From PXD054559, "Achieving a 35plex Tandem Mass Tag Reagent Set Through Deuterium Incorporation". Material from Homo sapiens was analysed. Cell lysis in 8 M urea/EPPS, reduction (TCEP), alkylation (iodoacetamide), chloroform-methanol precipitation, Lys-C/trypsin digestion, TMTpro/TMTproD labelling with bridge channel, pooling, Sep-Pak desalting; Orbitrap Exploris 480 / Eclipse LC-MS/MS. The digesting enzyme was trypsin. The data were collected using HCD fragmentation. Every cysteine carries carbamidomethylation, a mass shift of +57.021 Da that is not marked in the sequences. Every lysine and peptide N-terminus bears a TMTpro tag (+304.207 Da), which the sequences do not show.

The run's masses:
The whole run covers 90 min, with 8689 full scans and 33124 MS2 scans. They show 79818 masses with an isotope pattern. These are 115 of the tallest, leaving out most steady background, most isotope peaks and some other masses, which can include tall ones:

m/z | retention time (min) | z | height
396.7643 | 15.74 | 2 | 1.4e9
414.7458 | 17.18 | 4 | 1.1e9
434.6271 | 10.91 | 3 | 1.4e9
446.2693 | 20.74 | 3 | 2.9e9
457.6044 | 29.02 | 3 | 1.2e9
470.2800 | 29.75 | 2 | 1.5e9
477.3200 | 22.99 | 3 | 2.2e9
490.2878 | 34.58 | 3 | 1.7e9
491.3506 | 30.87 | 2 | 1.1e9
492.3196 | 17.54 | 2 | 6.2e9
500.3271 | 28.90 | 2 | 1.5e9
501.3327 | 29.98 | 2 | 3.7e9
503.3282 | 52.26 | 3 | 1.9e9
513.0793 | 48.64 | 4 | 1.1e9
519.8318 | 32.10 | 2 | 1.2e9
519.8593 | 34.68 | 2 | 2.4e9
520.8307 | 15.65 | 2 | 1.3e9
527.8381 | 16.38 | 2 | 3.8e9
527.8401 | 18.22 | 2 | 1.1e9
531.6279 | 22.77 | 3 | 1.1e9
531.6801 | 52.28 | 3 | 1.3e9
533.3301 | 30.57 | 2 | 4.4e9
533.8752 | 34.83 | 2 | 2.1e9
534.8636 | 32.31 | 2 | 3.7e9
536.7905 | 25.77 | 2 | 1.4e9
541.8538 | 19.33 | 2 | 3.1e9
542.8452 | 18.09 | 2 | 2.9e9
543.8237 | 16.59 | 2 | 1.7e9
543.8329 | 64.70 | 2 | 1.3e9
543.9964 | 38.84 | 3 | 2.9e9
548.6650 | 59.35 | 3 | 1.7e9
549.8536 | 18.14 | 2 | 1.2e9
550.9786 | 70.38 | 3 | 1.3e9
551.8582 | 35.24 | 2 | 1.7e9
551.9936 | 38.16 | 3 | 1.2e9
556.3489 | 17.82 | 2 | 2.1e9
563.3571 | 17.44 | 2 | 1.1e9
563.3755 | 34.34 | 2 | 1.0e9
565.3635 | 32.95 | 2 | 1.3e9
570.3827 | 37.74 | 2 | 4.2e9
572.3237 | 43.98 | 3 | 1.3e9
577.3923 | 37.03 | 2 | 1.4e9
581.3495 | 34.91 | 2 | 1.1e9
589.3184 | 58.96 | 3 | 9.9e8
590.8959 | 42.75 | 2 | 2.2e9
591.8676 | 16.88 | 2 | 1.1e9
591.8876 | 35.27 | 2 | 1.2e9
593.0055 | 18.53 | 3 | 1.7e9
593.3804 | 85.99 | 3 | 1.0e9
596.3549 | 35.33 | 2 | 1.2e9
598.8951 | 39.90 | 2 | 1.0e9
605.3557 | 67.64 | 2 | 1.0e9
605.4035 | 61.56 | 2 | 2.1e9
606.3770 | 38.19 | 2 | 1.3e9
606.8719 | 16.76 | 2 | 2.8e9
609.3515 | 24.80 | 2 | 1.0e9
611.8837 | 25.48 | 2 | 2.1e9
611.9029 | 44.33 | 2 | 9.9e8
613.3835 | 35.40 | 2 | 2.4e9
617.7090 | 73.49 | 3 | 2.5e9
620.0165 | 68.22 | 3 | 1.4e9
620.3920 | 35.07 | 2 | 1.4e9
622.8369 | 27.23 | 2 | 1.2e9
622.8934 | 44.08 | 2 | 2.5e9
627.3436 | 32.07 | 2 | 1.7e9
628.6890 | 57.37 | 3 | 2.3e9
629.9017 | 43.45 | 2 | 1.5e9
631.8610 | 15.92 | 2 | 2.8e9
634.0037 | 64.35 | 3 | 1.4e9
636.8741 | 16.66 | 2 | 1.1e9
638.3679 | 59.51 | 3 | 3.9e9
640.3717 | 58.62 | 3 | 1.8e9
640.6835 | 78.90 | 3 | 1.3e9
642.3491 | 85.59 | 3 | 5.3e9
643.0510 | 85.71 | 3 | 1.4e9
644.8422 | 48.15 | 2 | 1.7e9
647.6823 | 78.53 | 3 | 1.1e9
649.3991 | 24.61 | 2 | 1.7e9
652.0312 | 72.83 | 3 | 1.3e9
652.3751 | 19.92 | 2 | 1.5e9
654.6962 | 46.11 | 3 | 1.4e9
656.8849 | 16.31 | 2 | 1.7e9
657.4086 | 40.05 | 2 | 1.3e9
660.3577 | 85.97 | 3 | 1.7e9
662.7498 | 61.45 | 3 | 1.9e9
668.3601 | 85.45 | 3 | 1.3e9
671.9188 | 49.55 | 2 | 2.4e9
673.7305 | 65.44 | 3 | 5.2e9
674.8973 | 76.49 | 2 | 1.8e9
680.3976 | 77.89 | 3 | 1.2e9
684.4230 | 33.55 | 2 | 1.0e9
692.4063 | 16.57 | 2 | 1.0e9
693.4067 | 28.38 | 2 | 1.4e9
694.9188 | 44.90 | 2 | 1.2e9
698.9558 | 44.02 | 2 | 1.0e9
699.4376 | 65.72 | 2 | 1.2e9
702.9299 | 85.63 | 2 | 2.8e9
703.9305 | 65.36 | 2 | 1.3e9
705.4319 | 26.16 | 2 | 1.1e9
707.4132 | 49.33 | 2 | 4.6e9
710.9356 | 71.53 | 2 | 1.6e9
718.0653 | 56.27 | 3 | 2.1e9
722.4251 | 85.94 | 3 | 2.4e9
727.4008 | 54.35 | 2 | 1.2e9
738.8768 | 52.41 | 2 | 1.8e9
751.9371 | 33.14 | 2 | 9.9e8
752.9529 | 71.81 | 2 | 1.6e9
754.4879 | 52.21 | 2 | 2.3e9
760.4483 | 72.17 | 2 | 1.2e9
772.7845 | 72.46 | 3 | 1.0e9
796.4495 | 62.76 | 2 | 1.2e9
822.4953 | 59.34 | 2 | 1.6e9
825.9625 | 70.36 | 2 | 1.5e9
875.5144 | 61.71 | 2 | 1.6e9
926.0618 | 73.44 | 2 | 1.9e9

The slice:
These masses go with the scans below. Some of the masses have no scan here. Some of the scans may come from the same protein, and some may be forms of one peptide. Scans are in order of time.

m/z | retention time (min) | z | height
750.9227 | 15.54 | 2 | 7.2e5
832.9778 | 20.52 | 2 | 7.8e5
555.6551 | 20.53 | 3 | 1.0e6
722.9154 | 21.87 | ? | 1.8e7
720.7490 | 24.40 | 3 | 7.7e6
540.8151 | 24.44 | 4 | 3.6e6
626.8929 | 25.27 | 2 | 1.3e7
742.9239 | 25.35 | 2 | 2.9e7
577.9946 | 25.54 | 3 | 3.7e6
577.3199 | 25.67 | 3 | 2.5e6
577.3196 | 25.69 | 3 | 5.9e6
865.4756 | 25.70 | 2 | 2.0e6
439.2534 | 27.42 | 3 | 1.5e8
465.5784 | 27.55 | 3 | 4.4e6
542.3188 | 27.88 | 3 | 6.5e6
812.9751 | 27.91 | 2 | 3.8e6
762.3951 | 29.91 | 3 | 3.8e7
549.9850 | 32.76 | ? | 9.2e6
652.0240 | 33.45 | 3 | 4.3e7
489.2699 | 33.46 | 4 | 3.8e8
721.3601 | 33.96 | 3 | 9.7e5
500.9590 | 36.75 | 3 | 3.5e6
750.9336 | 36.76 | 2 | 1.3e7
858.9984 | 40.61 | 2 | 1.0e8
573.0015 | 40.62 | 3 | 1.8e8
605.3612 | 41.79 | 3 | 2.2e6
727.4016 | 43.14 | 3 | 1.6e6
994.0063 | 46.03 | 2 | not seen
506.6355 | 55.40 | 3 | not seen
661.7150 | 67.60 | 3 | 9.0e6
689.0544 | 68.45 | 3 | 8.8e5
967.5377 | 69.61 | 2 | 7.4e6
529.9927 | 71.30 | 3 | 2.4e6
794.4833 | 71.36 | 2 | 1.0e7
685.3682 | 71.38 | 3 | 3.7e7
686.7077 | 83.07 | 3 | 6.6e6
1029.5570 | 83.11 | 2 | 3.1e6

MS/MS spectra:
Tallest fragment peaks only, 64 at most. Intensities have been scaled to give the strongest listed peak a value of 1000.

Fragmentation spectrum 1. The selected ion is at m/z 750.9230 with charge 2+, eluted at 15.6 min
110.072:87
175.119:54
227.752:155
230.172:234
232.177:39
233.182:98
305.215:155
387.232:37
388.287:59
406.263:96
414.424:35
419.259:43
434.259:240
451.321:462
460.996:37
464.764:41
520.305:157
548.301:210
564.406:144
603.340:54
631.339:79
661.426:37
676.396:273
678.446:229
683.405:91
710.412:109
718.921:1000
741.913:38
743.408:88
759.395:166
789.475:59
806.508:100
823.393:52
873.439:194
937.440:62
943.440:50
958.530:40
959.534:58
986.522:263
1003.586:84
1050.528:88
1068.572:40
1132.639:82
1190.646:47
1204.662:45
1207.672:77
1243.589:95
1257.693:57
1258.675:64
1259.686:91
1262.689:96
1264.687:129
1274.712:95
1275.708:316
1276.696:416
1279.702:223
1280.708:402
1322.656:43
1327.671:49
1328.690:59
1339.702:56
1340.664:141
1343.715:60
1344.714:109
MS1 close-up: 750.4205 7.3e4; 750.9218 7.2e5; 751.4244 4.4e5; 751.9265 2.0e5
Possible sequences: {"ENM[Oxidation]QNIK": 0.99}
Protein: Serine/threonine-protein kinase RIO2 (RIOK2, Q9BVS4)
Peak annotations:
y1	451.321
y2	564.406
y3	678.446
y4	806.508
b1	434.259
b2	548.301
b4	823.393
b5	937.440
b6	1050.528
y3-NH3	661.426
y4-NH3	789.475
y6-CH4SO	1003.586
b3-CH4SO	631.339
b4-CH4SO	759.395
b5-CH4SO	873.439
b6-CH4SO	986.522
a1	406.263
a2	520.305
prec-CH4SO(2+)	718.921
prec-H2O(2+)	741.913
cleaved tag	305.215

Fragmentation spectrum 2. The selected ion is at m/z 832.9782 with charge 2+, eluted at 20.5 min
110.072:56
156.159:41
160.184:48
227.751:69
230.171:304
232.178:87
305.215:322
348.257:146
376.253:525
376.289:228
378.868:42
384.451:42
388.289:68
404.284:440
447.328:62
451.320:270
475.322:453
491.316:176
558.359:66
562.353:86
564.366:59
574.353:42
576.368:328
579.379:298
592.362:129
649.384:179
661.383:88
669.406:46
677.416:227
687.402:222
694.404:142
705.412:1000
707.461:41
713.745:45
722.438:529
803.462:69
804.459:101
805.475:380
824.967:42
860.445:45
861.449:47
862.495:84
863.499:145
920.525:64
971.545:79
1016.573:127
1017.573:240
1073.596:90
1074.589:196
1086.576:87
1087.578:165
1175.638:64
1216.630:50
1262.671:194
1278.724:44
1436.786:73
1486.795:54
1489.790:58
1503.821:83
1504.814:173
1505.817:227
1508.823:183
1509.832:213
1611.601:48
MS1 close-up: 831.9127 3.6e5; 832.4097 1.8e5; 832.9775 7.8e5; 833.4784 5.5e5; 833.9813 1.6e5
Possible sequences: {"VSTGPGPADQK": 0.99}
Protein: Centrosome-associated protein ALMS1 (ALMS1, Q8TCU4)
Peak annotations:
y1	451.320
y2	579.379
y3	694.404
y5	862.495
y7	1016.573
y8	1073.596
b1	404.284
b2	491.316
b3	592.362
b4	649.384
b6	803.462
b8	971.545
b9	1086.576
y2-NH3	562.353
b3-H2O	574.353
a1	376.289
a3	564.366
cleaved tag	305.215

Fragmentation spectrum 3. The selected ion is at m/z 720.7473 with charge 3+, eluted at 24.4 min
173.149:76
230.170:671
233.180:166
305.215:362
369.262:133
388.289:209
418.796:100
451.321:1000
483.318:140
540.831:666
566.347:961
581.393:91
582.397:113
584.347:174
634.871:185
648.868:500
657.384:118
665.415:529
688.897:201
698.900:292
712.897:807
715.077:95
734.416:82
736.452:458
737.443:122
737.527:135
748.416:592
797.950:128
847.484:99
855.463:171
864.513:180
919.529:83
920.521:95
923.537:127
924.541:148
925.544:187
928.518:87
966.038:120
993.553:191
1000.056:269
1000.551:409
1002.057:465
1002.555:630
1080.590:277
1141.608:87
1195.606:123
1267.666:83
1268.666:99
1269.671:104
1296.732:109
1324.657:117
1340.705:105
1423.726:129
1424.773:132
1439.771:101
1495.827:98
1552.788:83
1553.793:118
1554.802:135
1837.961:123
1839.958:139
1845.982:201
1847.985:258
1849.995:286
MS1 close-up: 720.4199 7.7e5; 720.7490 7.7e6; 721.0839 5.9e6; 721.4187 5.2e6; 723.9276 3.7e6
Possible sequences: {"KVEDSEQAVDK": 0.99}
Protein: BRCA1-A complex subunit Abraxas 1 (ABRAXAS1, Q6UWZ7)
Peak annotations:
y1	451.321
y2	566.347
y3	665.415
y4	736.452
y5	864.513
y6	993.553
y7	1080.590
y8	1195.606
y9	1324.657
y10	1423.726
b1(2+)	369.262
b2(2+)	418.796
b3(2+)	483.318
b4(2+)	540.831
b5(2+)	584.347
b6	1296.732
b6(2+)	648.868
b7(2+)	712.897
b8	1495.827
b8(2+)	748.416
b9(2+)	797.950
b10(2+)	855.463
y5-NH3	847.484
prec-NH3(3+)	715.077
cleaved tag	305.215

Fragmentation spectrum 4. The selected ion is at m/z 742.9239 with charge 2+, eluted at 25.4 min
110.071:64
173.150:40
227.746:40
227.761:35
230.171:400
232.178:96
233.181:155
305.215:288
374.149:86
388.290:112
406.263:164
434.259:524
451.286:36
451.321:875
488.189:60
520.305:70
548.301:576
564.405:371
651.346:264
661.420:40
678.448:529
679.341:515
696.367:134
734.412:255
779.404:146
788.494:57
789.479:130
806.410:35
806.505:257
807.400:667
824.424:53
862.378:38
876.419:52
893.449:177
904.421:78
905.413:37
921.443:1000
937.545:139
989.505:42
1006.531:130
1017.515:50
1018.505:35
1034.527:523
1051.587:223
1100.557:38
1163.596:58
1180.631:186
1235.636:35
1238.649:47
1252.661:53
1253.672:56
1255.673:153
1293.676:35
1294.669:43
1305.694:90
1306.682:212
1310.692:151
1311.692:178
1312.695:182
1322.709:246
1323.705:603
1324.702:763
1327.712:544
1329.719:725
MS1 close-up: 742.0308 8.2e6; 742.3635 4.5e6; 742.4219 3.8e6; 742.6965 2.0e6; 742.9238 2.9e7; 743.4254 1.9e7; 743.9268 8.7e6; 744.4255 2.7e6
Against scan 1, the neutral mass is about 16.00 Da lighter. The peaks in common include that scan's b1, b2, y1, y2, y3 and y4. Shifted by that mass: that scan's b4 to 807.400, b5 to 921.443, b6 to 1034.527.
Possible sequences: {"ENMQNIK": 0.99}
Protein: Serine/threonine-protein kinase RIO2 (RIOK2, Q9BVS4)
Peak annotations:
y1	451.321
y2	564.405
y3	678.448
y4	806.505
y5	937.545
y6	1051.587
b1	434.259
b2	548.301
b3	679.341
b4	807.400
b5	921.443
b6	1034.527
y3-NH3	661.420
y4-H2O	788.494
y4-NH3	789.479
b5-NH3	904.421
a1	406.263
a2	520.305
a3	651.346
a4	779.404
a5	893.449
a6	1006.531
prec-NH3(2+)	734.412
int. NMQ	374.149
cleaved tag	305.215

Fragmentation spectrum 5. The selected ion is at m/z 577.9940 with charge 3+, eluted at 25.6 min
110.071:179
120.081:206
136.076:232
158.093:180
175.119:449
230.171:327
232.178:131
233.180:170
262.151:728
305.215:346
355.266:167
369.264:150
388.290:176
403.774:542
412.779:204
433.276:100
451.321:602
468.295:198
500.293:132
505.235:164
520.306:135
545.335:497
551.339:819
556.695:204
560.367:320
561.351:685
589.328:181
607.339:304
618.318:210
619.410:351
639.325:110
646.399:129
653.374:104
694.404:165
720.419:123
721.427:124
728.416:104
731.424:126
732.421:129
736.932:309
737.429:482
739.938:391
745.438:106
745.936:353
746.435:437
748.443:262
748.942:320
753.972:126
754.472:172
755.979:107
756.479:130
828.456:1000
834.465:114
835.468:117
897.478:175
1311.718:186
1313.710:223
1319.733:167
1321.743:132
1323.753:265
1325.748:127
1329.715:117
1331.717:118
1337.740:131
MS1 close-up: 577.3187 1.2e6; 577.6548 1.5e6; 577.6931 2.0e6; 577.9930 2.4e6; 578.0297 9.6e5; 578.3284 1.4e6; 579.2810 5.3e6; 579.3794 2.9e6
Possible sequences: {"QSSINAMNEK with an M+2 precursor": 0.70}
Protein: Dystonin (DST, Q03001), if the peptide is right
Peak annotations:
y1	451.321
y3	694.404
b1	433.276
b2	520.306
b3	607.339
b4	720.419
b5	834.465
b3-H2O	589.328
cleaved tag	305.215
b4 iso1	721.427
b5 iso1	835.468

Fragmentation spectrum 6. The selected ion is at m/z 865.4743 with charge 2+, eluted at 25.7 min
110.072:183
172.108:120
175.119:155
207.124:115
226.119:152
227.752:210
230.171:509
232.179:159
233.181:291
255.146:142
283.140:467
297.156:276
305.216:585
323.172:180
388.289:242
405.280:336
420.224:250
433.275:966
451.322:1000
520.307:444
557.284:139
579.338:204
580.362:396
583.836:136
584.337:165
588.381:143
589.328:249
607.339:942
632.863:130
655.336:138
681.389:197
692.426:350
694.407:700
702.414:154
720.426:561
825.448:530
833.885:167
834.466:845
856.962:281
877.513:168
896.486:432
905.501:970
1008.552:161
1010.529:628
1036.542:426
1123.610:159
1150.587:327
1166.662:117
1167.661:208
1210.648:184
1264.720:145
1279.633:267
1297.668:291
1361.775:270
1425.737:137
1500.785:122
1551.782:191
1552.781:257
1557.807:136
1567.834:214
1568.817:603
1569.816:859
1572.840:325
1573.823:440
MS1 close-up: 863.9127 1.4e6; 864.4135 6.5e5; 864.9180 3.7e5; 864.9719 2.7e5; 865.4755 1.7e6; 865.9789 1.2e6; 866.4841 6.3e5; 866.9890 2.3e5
Possible sequences: {"QSSINAMNEK": 0.99}
Protein: Dystonin (DST, Q03001)
Peak annotations:
y1	451.322
y2	580.362
y3	694.407
y4	825.448
y5	896.486
y6	1010.529
y7	1123.610
y8	1210.648
y9	1297.668
b1	433.275
b2	520.307
b3	607.339
b4	720.426
b5	834.466
b6	905.501
b7	1036.542
b8	1150.587
b9	1279.633
b3-H2O	589.328
b4-H2O	702.414
a1	405.280
a3	579.338
a4	692.426
a6	877.513
a7	1008.552
prec-NH3(2+)	856.962
cleaved tag	305.216

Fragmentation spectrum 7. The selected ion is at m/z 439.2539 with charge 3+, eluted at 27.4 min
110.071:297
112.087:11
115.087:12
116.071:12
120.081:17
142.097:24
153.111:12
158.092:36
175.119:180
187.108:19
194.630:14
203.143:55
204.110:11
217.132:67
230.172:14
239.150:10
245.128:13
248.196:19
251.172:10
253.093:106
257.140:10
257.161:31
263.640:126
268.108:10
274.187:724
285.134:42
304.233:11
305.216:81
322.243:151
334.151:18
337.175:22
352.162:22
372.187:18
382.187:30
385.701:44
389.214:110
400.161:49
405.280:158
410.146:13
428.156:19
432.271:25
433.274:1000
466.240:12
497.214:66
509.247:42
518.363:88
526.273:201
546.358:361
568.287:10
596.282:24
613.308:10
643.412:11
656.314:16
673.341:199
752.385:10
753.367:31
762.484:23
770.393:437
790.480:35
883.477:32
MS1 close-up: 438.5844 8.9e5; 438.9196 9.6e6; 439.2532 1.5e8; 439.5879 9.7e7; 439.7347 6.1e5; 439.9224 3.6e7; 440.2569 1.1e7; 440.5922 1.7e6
Possible sequences: {"QIPFHDVR": 0.99}
Protein: Fragile X messenger ribonucleoprotein 1 (FMR1, Q06787)
Peak annotations:
y1	175.119
y2	274.187
y3	389.214
y4	526.273
y4(2+)	263.640
y5	673.341
y5(2+)	337.175
y6	770.393
y6(2+)	385.701
y7	883.477
b1	433.274
b2	546.358
b3	643.412
b4	790.480
y1-NH3	158.092
y2-NH3	257.161
y3-NH3	372.187
y4-NH3	509.247
y5-NH3	656.314
y6-H2O	752.385
y6-NH3	753.367
a1	405.280
a2	518.363
a4	762.484
int. PF-CO	217.132
int. PF	245.128
int. HD	253.093
int. FH-CO	257.140
int. FH	285.134
int. HDV	352.162
int. PFH	382.187
int. FHD	400.161
int. PFHD	497.214
int. PFHDV	596.282
H immonium	110.071
R-NH3 immonium	112.087
F immonium	120.081
cleaved tag	305.216

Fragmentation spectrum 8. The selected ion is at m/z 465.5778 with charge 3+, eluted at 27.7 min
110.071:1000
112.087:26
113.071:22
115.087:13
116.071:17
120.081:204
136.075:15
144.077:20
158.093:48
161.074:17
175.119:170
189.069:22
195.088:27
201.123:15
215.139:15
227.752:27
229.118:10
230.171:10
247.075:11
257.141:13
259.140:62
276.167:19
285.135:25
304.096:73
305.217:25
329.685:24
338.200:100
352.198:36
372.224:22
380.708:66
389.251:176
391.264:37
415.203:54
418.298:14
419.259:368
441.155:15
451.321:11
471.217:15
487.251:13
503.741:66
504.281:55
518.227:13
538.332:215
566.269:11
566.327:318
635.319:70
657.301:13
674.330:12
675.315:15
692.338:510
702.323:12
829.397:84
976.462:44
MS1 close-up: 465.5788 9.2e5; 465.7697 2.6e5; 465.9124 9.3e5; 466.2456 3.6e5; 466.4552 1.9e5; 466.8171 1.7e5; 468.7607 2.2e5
Possible sequences: {"NFHGMDLTR": 0.99}
Protein: Small ribosomal subunit protein eS1 (RPS3A, P61247)
Peak annotations:
y1	175.119
y2	276.167
y3	389.251
y4	504.281
y5	635.319
y6	692.338
y7	829.397
y7(2+)	415.203
y8	976.462
b1	419.259
b2	566.327
b3(2+)	352.198
b4(2+)	380.708
b6(2+)	503.741
y1-NH3	158.093
y2-NH3	259.140
y3-NH3	372.224
y4-NH3	487.251
y6-H2O	674.330
y6-NH3	675.315
a1	391.264
a2	538.332
int. GM-CO	161.074
int. GM	189.069
int. HG	195.088
int. DL-CO	201.123
int. LT	215.139
int. DL	229.118
int. MD	247.075
int. FH-CO	257.141
int. FH	285.135
int. GMD	304.096
int. HGMD	441.155
H immonium	110.071
R-NH3 immonium	112.087
F immonium	120.081
cleaved tag	305.217

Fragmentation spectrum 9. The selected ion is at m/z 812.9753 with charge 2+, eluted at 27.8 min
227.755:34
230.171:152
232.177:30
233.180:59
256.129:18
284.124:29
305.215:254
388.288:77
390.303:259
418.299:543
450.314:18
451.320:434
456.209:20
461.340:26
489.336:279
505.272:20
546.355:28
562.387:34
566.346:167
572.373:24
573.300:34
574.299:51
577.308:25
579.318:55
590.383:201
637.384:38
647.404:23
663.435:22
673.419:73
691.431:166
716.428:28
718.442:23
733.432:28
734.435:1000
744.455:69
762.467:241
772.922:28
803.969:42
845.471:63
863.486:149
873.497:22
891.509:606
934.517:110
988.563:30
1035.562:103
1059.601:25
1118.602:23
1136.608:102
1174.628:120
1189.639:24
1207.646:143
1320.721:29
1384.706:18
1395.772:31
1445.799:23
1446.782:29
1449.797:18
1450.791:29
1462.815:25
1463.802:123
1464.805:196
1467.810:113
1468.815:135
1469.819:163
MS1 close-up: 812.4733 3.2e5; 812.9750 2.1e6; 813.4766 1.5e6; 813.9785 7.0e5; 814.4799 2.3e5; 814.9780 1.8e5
Possible sequences: {"IATTAEPADK": 0.99}
Protein: Dystonin (DST, Q03001)
Peak annotations:
y1	451.320
y2	566.346
y3	637.384
y4	734.435
y5	863.486
y6	934.517
y7	1035.562
y8	1136.608
y9	1207.646
b1	418.299
b2	489.336
b3	590.383
b4	691.431
b5	762.467
b6	891.509
b7	988.563
b8	1059.601
b9	1174.628
y4-H2O	716.428
y5-H2O	845.471
y8-H2O	1118.602
y9-H2O	1189.639
b3-H2O	572.373
b4-H2O	673.419
b5-H2O	744.455
b6-H2O	873.497
a1	390.303
a2	461.340
a3	562.387
a4	663.435
prec-H2O(2+)	803.969
int. PAD	284.124
cleaved tag	305.215

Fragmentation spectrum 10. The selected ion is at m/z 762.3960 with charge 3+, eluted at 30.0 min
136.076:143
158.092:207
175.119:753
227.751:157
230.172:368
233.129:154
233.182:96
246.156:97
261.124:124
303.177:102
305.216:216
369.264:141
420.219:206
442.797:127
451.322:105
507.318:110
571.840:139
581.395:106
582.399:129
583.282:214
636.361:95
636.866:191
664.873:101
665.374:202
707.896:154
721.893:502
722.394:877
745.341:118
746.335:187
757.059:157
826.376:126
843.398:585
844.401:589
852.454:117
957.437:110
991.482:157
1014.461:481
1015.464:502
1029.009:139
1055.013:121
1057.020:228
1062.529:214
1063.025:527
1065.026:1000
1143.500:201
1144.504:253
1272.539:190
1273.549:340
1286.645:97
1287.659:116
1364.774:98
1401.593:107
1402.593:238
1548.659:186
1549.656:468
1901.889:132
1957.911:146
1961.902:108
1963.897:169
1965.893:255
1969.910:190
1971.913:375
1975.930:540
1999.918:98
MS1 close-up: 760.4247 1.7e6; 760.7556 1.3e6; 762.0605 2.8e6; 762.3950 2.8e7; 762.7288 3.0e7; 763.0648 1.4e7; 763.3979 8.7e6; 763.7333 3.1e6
Possible sequences: {"KFEEEGNPYYSSAR": 0.99}
Protein: Methylcrotonoyl-CoA carboxylase beta chain, mitochondrial (MCCC2, Q9HCC0)
Peak annotations:
y1	175.119
y2	246.156
y4	420.219
y5	583.282
y7	843.398
y8	957.437
y9	1014.461
y10	1143.500
y11	1272.539
y12	1401.593
y13	1548.659
b1(2+)	369.264
b2(2+)	442.797
b3(2+)	507.318
b4(2+)	571.840
b5(2+)	636.361
b6(2+)	664.873
b7(2+)	721.893
y1-NH3	158.092
y7-NH3	826.376
Y immonium	136.076
cleaved tag	305.216
b7(2+) iso1	722.394
y7 iso1	844.401
y9 iso1	1015.464
y10 iso1	1144.504

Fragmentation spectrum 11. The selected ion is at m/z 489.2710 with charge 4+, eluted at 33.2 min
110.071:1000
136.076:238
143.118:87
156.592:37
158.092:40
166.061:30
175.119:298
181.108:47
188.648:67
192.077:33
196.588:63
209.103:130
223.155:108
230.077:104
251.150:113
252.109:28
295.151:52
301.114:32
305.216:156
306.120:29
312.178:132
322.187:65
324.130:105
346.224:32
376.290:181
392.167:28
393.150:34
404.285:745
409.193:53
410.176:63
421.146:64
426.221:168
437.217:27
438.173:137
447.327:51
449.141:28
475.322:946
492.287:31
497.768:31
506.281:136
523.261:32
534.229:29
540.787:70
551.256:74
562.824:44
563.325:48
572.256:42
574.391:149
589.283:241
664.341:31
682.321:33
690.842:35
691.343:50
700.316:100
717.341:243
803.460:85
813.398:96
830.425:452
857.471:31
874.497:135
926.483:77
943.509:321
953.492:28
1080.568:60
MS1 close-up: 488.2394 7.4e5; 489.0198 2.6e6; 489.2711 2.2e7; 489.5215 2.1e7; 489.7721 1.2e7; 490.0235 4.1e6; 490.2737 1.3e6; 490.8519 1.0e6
Possible sequences: {"VAVNDAHLLQYNHR": 0.99}
Protein: Galectin-3 (LGALS3, P17931)
Peak annotations:
y1	175.119
y2	312.178
y2(2+)	156.592
y3	426.221
y4	589.283
y5	717.341
y6	830.425
y7	943.509
y8	1080.568
y8(2+)	540.787
y11(2+)	690.842
b1	404.285
b2	475.322
b3	574.391
b5	803.460
b6	874.497
b7(2+)	506.281
b8(2+)	562.824
y1-NH3	158.092
y3-NH3	409.193
y4-NH3	572.256
y5-NH3	700.316
y6-NH3	813.398
y7-NH3	926.483
y11-NH3(2+)	682.321
b6-NH3	857.471
b7-NH3(2+)	497.768
a1	376.290
a2	447.327
int. AH-CO	181.108
int. AH	209.103
int. HL-CO	223.155
int. ND	230.077
int. HL	251.150
int. NH	252.109
int. NDA	301.114
int. AHL	322.187
int. DAH	324.130
int. DAHL	437.217
int. NDAH	438.173
H immonium	110.071
Y immonium	136.076
cleaved tag	305.216
b8(2+) iso1	563.325
y11(2+) iso1	691.343

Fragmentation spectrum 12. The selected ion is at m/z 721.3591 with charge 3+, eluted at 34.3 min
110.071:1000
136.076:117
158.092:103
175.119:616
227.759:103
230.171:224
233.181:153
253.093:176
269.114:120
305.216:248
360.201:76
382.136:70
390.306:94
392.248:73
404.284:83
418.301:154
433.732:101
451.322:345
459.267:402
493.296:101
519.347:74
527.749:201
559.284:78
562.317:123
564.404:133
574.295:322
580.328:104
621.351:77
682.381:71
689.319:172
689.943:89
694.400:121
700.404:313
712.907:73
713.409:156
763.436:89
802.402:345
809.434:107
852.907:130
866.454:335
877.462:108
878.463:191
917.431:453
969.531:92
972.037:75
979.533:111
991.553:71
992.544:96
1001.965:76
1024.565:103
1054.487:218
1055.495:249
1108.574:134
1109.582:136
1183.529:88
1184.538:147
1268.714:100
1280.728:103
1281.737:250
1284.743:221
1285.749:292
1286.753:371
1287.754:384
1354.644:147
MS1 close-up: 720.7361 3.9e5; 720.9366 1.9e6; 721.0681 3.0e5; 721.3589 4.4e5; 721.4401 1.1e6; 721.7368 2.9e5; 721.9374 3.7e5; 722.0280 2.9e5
Possible sequences: {"STSTQGLEHDLDDVNAR": 0.99}
Protein: Dystonin (DST, Q03001)
Peak annotations:
y1	175.119
y3	360.201
y4	459.267
y5	574.295
y6	689.319
y7	802.402
y8	917.431
y9	1054.487
y9(2+)	527.749
y10	1183.529
b1	392.248
b2	493.296
b3	580.328
b5	809.434
b6	866.454
b7	979.533
b8	1108.574
y1-NH3	158.092
b3-H2O	562.317
int. HD	253.093
int. EHD	382.136
H immonium	110.071
cleaved tag	305.216
y9 iso1	1055.495
b8 iso1	1109.582

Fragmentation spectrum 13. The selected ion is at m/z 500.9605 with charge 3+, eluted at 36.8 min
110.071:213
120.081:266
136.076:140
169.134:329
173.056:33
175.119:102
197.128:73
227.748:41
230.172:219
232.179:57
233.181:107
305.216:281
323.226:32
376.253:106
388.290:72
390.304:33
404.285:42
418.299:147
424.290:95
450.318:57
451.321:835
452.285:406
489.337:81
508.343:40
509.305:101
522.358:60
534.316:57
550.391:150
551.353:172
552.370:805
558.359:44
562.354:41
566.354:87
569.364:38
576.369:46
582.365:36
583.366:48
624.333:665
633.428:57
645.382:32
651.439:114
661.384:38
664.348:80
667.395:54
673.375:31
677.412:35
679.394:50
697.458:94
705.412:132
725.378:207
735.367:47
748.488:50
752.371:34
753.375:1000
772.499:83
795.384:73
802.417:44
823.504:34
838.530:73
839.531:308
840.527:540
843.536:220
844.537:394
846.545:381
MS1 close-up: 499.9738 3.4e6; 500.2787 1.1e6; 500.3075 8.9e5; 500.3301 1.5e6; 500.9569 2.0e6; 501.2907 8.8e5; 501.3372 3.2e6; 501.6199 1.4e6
Possible sequences: {"FGDEPVTK": 0.90}
Protein: Acetyl-coenzyme A synthetase, cytoplasmic (ACSS2, Q9NR19)
Peak annotations:
y1	451.321
y2	552.370
y3	651.439
y4	748.488
b1	452.285
b2	509.305
b3	624.333
b4	753.375
y3-H2O	633.428
b4-H2O	735.367
a1	424.290
a4	725.378
int. PV-CO	169.134
int. GD	173.056
int. PV	197.128
F immonium	120.081
cleaved tag	305.216

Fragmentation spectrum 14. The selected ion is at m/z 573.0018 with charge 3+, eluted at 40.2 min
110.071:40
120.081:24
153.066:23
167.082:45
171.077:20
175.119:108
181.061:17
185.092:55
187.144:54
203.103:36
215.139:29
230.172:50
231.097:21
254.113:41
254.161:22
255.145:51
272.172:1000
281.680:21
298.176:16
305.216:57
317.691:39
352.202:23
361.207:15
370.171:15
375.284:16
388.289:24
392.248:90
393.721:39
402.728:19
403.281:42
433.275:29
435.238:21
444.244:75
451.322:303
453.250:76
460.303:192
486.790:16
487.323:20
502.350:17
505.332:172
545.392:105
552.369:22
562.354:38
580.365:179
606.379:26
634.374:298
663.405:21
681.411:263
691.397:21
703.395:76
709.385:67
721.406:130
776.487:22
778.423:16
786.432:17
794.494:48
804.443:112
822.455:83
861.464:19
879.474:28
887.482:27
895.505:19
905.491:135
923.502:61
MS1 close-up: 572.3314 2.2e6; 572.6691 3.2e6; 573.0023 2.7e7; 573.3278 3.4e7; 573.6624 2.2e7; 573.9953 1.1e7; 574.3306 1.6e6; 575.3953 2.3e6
Possible sequences: {"SLESTTLTEK": 0.99}
Protein: Cysteine and glycine-rich protein 2 (CSRP2, Q16527)
Peak annotations:
y1	451.322
y2	580.365
y3	681.411
y4	794.494
b1	392.248
b2	505.332
b3	634.374
b4	721.406
b5	822.455
b6	923.502
y2-H2O	562.354
y2-H2O(2+)	281.680
y3-H2O	663.405
y4-H2O	776.487
b2-H2O	487.323
b4-H2O	703.395
b5-H2O	804.443
b6-H2O	905.491
a3	606.379
a6	895.505
int. TT-H2O	185.092
int. TL-CO	187.144
int. TT	203.103
int. TL	215.139
int. TE	231.097
cleaved tag	305.216

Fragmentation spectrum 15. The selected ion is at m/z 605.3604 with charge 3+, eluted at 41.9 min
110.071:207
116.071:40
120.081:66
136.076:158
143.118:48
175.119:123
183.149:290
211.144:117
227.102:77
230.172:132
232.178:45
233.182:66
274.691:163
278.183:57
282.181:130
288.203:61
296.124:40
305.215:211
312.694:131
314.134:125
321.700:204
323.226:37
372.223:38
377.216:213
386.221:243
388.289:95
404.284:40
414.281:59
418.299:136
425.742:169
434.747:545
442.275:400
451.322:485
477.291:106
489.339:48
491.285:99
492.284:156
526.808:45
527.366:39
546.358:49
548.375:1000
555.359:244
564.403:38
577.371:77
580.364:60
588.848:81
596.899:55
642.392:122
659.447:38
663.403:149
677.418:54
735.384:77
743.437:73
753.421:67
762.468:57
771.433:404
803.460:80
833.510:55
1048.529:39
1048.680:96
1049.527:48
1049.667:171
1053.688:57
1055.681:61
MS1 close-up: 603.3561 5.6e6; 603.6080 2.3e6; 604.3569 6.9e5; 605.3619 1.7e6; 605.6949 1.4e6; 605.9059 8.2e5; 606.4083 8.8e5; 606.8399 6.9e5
Possible sequences: {"HLSEPIAVDPK": 0.99}
Protein: Dystonin (DST, Q03001)
Peak annotations:
y1	451.322
y2	548.375
y2(2+)	274.691
y3	663.403
y4	762.468
y5	833.510
b1	442.275
b2	555.359
b2(2+)	278.183
b3	642.392
b3(2+)	321.700
b4	771.433
b4(2+)	386.221
b5(2+)	434.747
b6(2+)	491.285
b7(2+)	526.808
b3-H2O(2+)	312.694
b4-H2O	753.421
b4-H2O(2+)	377.216
b5-H2O(2+)	425.742
a1	414.281
a2	527.366
a4	743.437
int. PI-CO	183.149
int. PI	211.144
int. EP	227.102
int. PIA	282.181
int. SEP-H2O	296.124
int. SEP	314.134
H immonium	110.071
cleaved tag	305.215

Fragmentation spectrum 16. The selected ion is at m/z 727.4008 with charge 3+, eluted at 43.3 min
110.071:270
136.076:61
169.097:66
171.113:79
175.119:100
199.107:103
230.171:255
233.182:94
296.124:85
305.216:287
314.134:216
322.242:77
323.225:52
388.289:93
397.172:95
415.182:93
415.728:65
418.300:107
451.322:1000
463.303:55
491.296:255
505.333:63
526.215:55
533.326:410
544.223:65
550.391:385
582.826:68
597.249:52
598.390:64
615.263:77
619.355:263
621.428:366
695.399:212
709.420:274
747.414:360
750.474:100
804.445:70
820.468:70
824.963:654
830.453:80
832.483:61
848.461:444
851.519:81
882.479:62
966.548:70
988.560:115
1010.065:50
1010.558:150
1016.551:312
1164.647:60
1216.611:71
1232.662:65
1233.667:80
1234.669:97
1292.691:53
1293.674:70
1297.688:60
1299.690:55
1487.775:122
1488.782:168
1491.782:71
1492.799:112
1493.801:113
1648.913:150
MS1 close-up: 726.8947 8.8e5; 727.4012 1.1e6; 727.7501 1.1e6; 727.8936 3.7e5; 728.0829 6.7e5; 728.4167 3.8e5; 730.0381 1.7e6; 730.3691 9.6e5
Possible sequences: {"WQQTPAPTDTEAVK": 0.99}
Protein: Dystonin (DST, Q03001)
Peak annotations:
y1	451.322
y2	550.391
y3	621.428
y4	750.474
y5	851.519
y6	966.548
y8	1164.647
y8(2+)	582.826
b1	491.296
b2	619.355
b3	747.414
b4	848.461
b6	1016.551
b4-H2O	830.453
a1	463.303
a4	820.468
a6	988.560
int. PTD-H2O	296.124
int. PTD	314.134
int. PTDT	415.182
int. PTDTE	544.223
int. PTDTEA	615.263
cleaved tag	305.216

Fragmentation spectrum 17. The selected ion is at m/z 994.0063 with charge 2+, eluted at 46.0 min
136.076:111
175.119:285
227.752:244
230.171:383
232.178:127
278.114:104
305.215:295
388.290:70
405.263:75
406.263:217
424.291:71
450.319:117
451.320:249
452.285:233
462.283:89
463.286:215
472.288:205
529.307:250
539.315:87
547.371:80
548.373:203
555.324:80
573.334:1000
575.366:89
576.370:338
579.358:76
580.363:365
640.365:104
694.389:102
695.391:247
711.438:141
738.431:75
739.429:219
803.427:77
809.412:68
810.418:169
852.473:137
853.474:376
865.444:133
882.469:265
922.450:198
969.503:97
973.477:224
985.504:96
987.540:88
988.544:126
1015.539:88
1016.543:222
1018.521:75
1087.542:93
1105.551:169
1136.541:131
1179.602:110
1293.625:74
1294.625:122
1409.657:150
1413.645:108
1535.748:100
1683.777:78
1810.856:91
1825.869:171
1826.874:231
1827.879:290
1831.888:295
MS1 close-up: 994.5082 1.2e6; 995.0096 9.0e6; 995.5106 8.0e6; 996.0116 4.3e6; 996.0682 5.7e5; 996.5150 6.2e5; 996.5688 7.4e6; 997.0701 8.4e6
Possible sequences: {"FSTYSQSPPDTPSLR": 0.99}
Protein: Rho family-interacting cell polarization regulator 1 (RIPOR1, Q6ZS17)
Peak annotations:
y1	175.119
y4	472.288
y5	573.334
y8	882.469
y9	969.503
y14	1535.748
b1	452.285
b2	539.315
b3	640.365
b4	803.427
b6	1018.521
b7	1105.551
y5-H2O	555.324
y8-NH3	865.444
b7-H2O	1087.542
a1	424.291
prec-NH3(2+)	985.504
Y immonium	136.076
cleaved tag	305.215

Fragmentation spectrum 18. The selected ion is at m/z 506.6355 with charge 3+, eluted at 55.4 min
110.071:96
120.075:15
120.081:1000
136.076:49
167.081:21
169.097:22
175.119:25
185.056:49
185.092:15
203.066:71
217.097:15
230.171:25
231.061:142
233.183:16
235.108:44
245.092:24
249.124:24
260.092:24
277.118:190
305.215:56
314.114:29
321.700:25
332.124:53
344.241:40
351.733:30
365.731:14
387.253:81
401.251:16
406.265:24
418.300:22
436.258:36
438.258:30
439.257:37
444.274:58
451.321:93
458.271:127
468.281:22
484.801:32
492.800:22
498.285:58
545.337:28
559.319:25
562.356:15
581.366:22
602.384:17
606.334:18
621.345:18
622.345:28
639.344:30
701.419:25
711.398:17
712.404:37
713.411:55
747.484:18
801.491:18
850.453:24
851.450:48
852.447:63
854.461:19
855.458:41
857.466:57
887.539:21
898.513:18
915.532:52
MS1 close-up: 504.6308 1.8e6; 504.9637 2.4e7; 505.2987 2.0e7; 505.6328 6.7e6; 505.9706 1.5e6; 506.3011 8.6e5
Possible sequences: not identified

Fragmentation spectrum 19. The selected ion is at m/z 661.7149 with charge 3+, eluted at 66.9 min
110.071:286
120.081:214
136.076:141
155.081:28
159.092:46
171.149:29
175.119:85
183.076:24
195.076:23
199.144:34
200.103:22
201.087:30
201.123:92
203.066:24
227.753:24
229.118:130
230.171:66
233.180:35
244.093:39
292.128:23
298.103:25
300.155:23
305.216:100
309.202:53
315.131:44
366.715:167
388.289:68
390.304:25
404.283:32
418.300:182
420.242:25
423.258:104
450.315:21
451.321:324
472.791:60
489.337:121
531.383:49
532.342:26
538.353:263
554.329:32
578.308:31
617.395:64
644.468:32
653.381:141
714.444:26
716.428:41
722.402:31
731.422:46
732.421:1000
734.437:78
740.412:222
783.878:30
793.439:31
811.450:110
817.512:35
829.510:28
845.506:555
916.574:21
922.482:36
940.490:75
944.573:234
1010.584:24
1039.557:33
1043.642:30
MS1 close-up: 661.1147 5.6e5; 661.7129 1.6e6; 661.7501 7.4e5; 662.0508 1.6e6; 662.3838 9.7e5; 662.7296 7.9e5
Possible sequences: {"LAQDLVVEASDSK": 0.99}
Protein: Dystonin (DST, Q03001)
Peak annotations:
y1	451.321
y2	538.353
y3	653.381
y4	740.412
y5	811.450
y6	940.490
y7	1039.557
b1	418.300
b2	489.337
b3	617.395
b4	732.421
b5	845.506
b6	944.573
b7	1043.642
y4-H2O	722.402
y5-H2O	793.439
y6-H2O	922.482
a1	390.304
a5	817.512
a6	916.574
int. VV-CO	171.149
int. EA-H2O	183.076
int. VV	199.144
int. AQ	200.103
int. EA	201.087
int. DL-CO	201.123
int. SD	203.066
int. DL	229.118
int. QD	244.093
int. VEA	300.155
int. AQD	315.131
cleaved tag	305.216

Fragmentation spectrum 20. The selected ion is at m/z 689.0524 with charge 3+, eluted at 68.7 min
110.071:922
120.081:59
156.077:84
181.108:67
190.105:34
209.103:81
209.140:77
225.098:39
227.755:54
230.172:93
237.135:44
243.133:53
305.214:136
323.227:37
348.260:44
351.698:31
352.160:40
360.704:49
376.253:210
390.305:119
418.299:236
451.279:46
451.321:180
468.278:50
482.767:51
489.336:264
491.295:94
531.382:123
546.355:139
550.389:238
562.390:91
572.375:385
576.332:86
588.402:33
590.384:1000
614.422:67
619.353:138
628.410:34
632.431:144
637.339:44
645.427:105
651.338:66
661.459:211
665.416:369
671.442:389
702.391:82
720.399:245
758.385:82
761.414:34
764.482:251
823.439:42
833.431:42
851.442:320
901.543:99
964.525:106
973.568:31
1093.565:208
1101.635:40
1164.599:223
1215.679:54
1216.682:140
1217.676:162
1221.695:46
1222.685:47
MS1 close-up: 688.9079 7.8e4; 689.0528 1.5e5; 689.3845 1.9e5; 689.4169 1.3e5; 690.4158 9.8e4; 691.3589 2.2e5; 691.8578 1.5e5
Possible sequences: {"WQTMIEAHVDVK": 0.99}
Protein: Small ribosomal subunit protein eS1 (RPS3A, P61247)
Peak annotations:
y1	451.321
y2	550.389
y3	665.416
y4	764.482
y5	901.543
y5(2+)	451.279
y7	1101.635
b1	491.295
b2	619.353
b3	720.399
b4	851.442
b5	964.525
b6	1093.565
b7	1164.599
b8(2+)	651.338
b10(2+)	758.385
b3-H2O	702.391
b4-H2O	833.431
int. AH-CO	181.108
int. AH	209.103
int. HV-CO	209.140
int. HV	237.135
int. IE	243.133
int. HVD	352.160
H immonium	110.071
cleaved tag	305.214

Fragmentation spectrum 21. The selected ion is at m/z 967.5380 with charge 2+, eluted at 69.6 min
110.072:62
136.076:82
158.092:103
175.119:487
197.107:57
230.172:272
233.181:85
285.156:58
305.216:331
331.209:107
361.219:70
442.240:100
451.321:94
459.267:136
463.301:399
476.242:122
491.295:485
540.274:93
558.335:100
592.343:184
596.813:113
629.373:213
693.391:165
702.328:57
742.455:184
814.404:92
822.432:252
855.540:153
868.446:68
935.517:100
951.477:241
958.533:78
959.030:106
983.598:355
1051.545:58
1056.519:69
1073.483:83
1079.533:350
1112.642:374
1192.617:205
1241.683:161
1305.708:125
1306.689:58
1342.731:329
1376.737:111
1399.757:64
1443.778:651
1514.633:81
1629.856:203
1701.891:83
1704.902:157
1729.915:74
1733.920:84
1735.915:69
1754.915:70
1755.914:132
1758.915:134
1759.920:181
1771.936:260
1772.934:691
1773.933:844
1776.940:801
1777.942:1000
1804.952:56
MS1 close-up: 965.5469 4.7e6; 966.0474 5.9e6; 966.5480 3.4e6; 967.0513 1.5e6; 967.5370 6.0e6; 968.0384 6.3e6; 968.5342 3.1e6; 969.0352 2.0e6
Possible sequences: {"WTTEEQLLAVQGVR": 0.99}
Protein: REST corepressor 3 (RCOR3, Q9P2K3)
Peak annotations:
y1	175.119
y3	331.209
y4	459.267
y5	558.335
y6	629.373
y7	742.455
y8	855.540
y9	983.598
y10	1112.642
y11	1241.683
y12	1342.731
y13	1443.778
b1	491.295
b2	592.343
b3	693.391
b4	822.432
b5	951.477
b6	1079.533
b7	1192.617
b8	1305.708
b9	1376.737
y1-NH3	158.092
y4-NH3	442.240
a1	463.301
prec-H2O(2+)	958.533
prec-NH3(2+)	959.030
int. VQG	285.156
cleaved tag	305.216

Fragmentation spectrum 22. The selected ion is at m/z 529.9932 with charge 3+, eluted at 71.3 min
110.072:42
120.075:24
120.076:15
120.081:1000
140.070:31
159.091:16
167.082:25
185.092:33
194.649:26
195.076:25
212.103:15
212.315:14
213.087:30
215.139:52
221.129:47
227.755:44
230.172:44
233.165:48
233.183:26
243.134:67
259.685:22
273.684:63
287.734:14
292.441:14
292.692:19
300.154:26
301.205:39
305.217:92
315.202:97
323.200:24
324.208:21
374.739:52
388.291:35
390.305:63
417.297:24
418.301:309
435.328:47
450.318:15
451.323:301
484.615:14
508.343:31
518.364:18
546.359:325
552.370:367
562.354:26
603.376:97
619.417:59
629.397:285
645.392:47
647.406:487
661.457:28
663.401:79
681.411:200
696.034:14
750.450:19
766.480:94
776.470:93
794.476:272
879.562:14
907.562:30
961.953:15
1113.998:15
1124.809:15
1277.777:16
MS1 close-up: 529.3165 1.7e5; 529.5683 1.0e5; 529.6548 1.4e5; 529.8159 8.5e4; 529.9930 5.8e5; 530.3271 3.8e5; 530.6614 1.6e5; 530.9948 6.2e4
Possible sequences: {"LQTFLETK": 0.99}
Protein: Dystonin (DST, Q03001)
Peak annotations:
y1	451.323
y2	552.370
y3	681.411
b1	418.301
b2	546.359
b3	647.406
b4	794.476
b5	907.562
y3-H2O	663.401
b3-H2O	629.397
b4-H2O	776.470
a1	390.305
a2	518.364
a3	619.417
a4	766.480
a5	879.562
int. LE-CO	215.139
int. LE	243.134
F immonium	120.081
cleaved tag	305.217

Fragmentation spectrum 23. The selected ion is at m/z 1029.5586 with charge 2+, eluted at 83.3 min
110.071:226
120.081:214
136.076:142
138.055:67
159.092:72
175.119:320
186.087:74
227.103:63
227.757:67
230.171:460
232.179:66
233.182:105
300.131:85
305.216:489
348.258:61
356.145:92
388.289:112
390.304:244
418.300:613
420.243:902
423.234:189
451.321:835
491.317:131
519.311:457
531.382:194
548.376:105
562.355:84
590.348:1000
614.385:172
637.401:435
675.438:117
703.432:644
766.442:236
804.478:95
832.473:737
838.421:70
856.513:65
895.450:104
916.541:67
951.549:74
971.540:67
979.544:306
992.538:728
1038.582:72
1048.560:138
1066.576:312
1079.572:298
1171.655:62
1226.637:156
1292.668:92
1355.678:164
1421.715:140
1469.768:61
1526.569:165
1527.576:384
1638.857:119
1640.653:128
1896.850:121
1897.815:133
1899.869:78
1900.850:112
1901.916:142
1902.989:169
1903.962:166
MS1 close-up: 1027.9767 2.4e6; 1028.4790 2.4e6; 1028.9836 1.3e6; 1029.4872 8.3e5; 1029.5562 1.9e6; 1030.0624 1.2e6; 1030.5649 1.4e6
Possible sequences: {"DVAIEFSPEEWK": 0.99}
Protein: Zinc finger protein 718 (ZNF718, Q3SXZ3) (or a close relative)
Peak annotations:
y1	451.321
y2	637.401
y3	766.442
y5	992.538
y6	1079.572
y7	1226.637
y8	1355.678
b1	420.243
b2	519.311
b3	590.348
b4	703.432
b5	832.473
b6	979.544
b7	1066.576
b9	1292.668
b10	1421.715
b7-H2O	1048.560
a2	491.317
a3	562.355
a4	675.438
a5	804.478
a6	951.549
a7	1038.582
int. PE	227.103
int. PEE	356.145
F immonium	120.081
W immonium	159.092
cleaved tag	305.216

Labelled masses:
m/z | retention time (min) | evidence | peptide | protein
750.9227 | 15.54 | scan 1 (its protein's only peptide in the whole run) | ENM[Oxidation]QNIK | RIOK2 (rests on one peptide)
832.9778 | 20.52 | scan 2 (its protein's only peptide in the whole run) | VSTGPGPADQK | ALMS1 (rests on one peptide)
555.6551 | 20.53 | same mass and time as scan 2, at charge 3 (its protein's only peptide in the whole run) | VSTGPGPADQK | ALMS1 (rests on one peptide)
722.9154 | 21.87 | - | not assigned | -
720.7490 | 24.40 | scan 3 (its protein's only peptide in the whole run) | KVEDSEQAVDK | ABRAXAS1 (rests on one peptide)
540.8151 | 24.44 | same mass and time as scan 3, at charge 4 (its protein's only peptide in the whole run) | KVEDSEQAVDK | ABRAXAS1 (rests on one peptide)
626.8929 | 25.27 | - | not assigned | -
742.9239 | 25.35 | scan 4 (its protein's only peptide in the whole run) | ENMQNIK | RIOK2 (rests on one peptide)
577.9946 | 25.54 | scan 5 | QSSINAMNEK with an M+2 precursor (uncertain) | DST, if the peptide is right
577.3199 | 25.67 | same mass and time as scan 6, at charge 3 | QSSINAMNEK | DST
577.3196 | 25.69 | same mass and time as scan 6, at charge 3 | QSSINAMNEK | DST
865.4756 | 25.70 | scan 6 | QSSINAMNEK | DST
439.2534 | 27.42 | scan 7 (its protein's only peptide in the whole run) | QIPFHDVR | FMR1 (rests on one peptide)
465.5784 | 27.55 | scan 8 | NFHGMDLTR | RPS3A
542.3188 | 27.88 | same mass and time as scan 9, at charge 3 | IATTAEPADK | DST
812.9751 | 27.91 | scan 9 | IATTAEPADK | DST
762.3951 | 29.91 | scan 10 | KFEEEGNPYYSSAR | MCCC2
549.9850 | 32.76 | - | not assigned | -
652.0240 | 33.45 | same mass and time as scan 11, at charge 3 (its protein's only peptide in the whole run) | VAVNDAHLLQYNHR | LGALS3 (rests on one peptide)
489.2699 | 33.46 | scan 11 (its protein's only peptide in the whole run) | VAVNDAHLLQYNHR | LGALS3 (rests on one peptide)
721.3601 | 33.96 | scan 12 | STSTQGLEHDLDDVNAR | DST
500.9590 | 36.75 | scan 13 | FGDEPVTK | ACSS2
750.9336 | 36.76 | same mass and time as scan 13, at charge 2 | FGDEPVTK | ACSS2
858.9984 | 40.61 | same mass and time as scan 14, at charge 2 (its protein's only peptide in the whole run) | SLESTTLTEK | CSRP2 (rests on one peptide)
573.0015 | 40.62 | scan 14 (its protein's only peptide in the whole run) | SLESTTLTEK | CSRP2 (rests on one peptide)
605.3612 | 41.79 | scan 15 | HLSEPIAVDPK | DST
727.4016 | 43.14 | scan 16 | WQQTPAPTDTEAVK | DST
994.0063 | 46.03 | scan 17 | FSTYSQSPPDTPSLR | RIPOR1
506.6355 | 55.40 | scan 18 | not assigned | -
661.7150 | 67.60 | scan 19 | LAQDLVVEASDSK | DST
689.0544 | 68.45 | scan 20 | WQTMIEAHVDVK | RPS3A
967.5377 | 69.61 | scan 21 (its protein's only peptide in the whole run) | WTTEEQLLAVQGVR | RCOR3 (rests on one peptide)
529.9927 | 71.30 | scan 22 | LQTFLETK | DST
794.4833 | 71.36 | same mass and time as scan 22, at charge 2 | LQTFLETK | DST
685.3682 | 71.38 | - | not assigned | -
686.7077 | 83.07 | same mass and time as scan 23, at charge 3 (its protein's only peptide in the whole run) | DVAIEFSPEEWK | ZNF718 (or a close relative) (rests on one peptide)
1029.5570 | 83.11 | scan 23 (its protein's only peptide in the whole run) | DVAIEFSPEEWK | ZNF718 (or a close relative) (rests on one peptide)

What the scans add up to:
- Scans 6, 9, 12, 15, 16, 19 and 22: 7 peptides of Dystonin (DST, Q03001). These scans cover residues 4070-4080, 4211-4220, 4278-4285, 4539-4552, 5124-5136, 5356-5372 and 5459-5468 of its 7570 residues. Scan 5 may belong here too.
- Scans 8 and 20: 2 peptides of Small ribosomal subunit protein eS1 (RPS3A, P61247). These scans cover residues 99-107 and 117-128 of its 264 residues.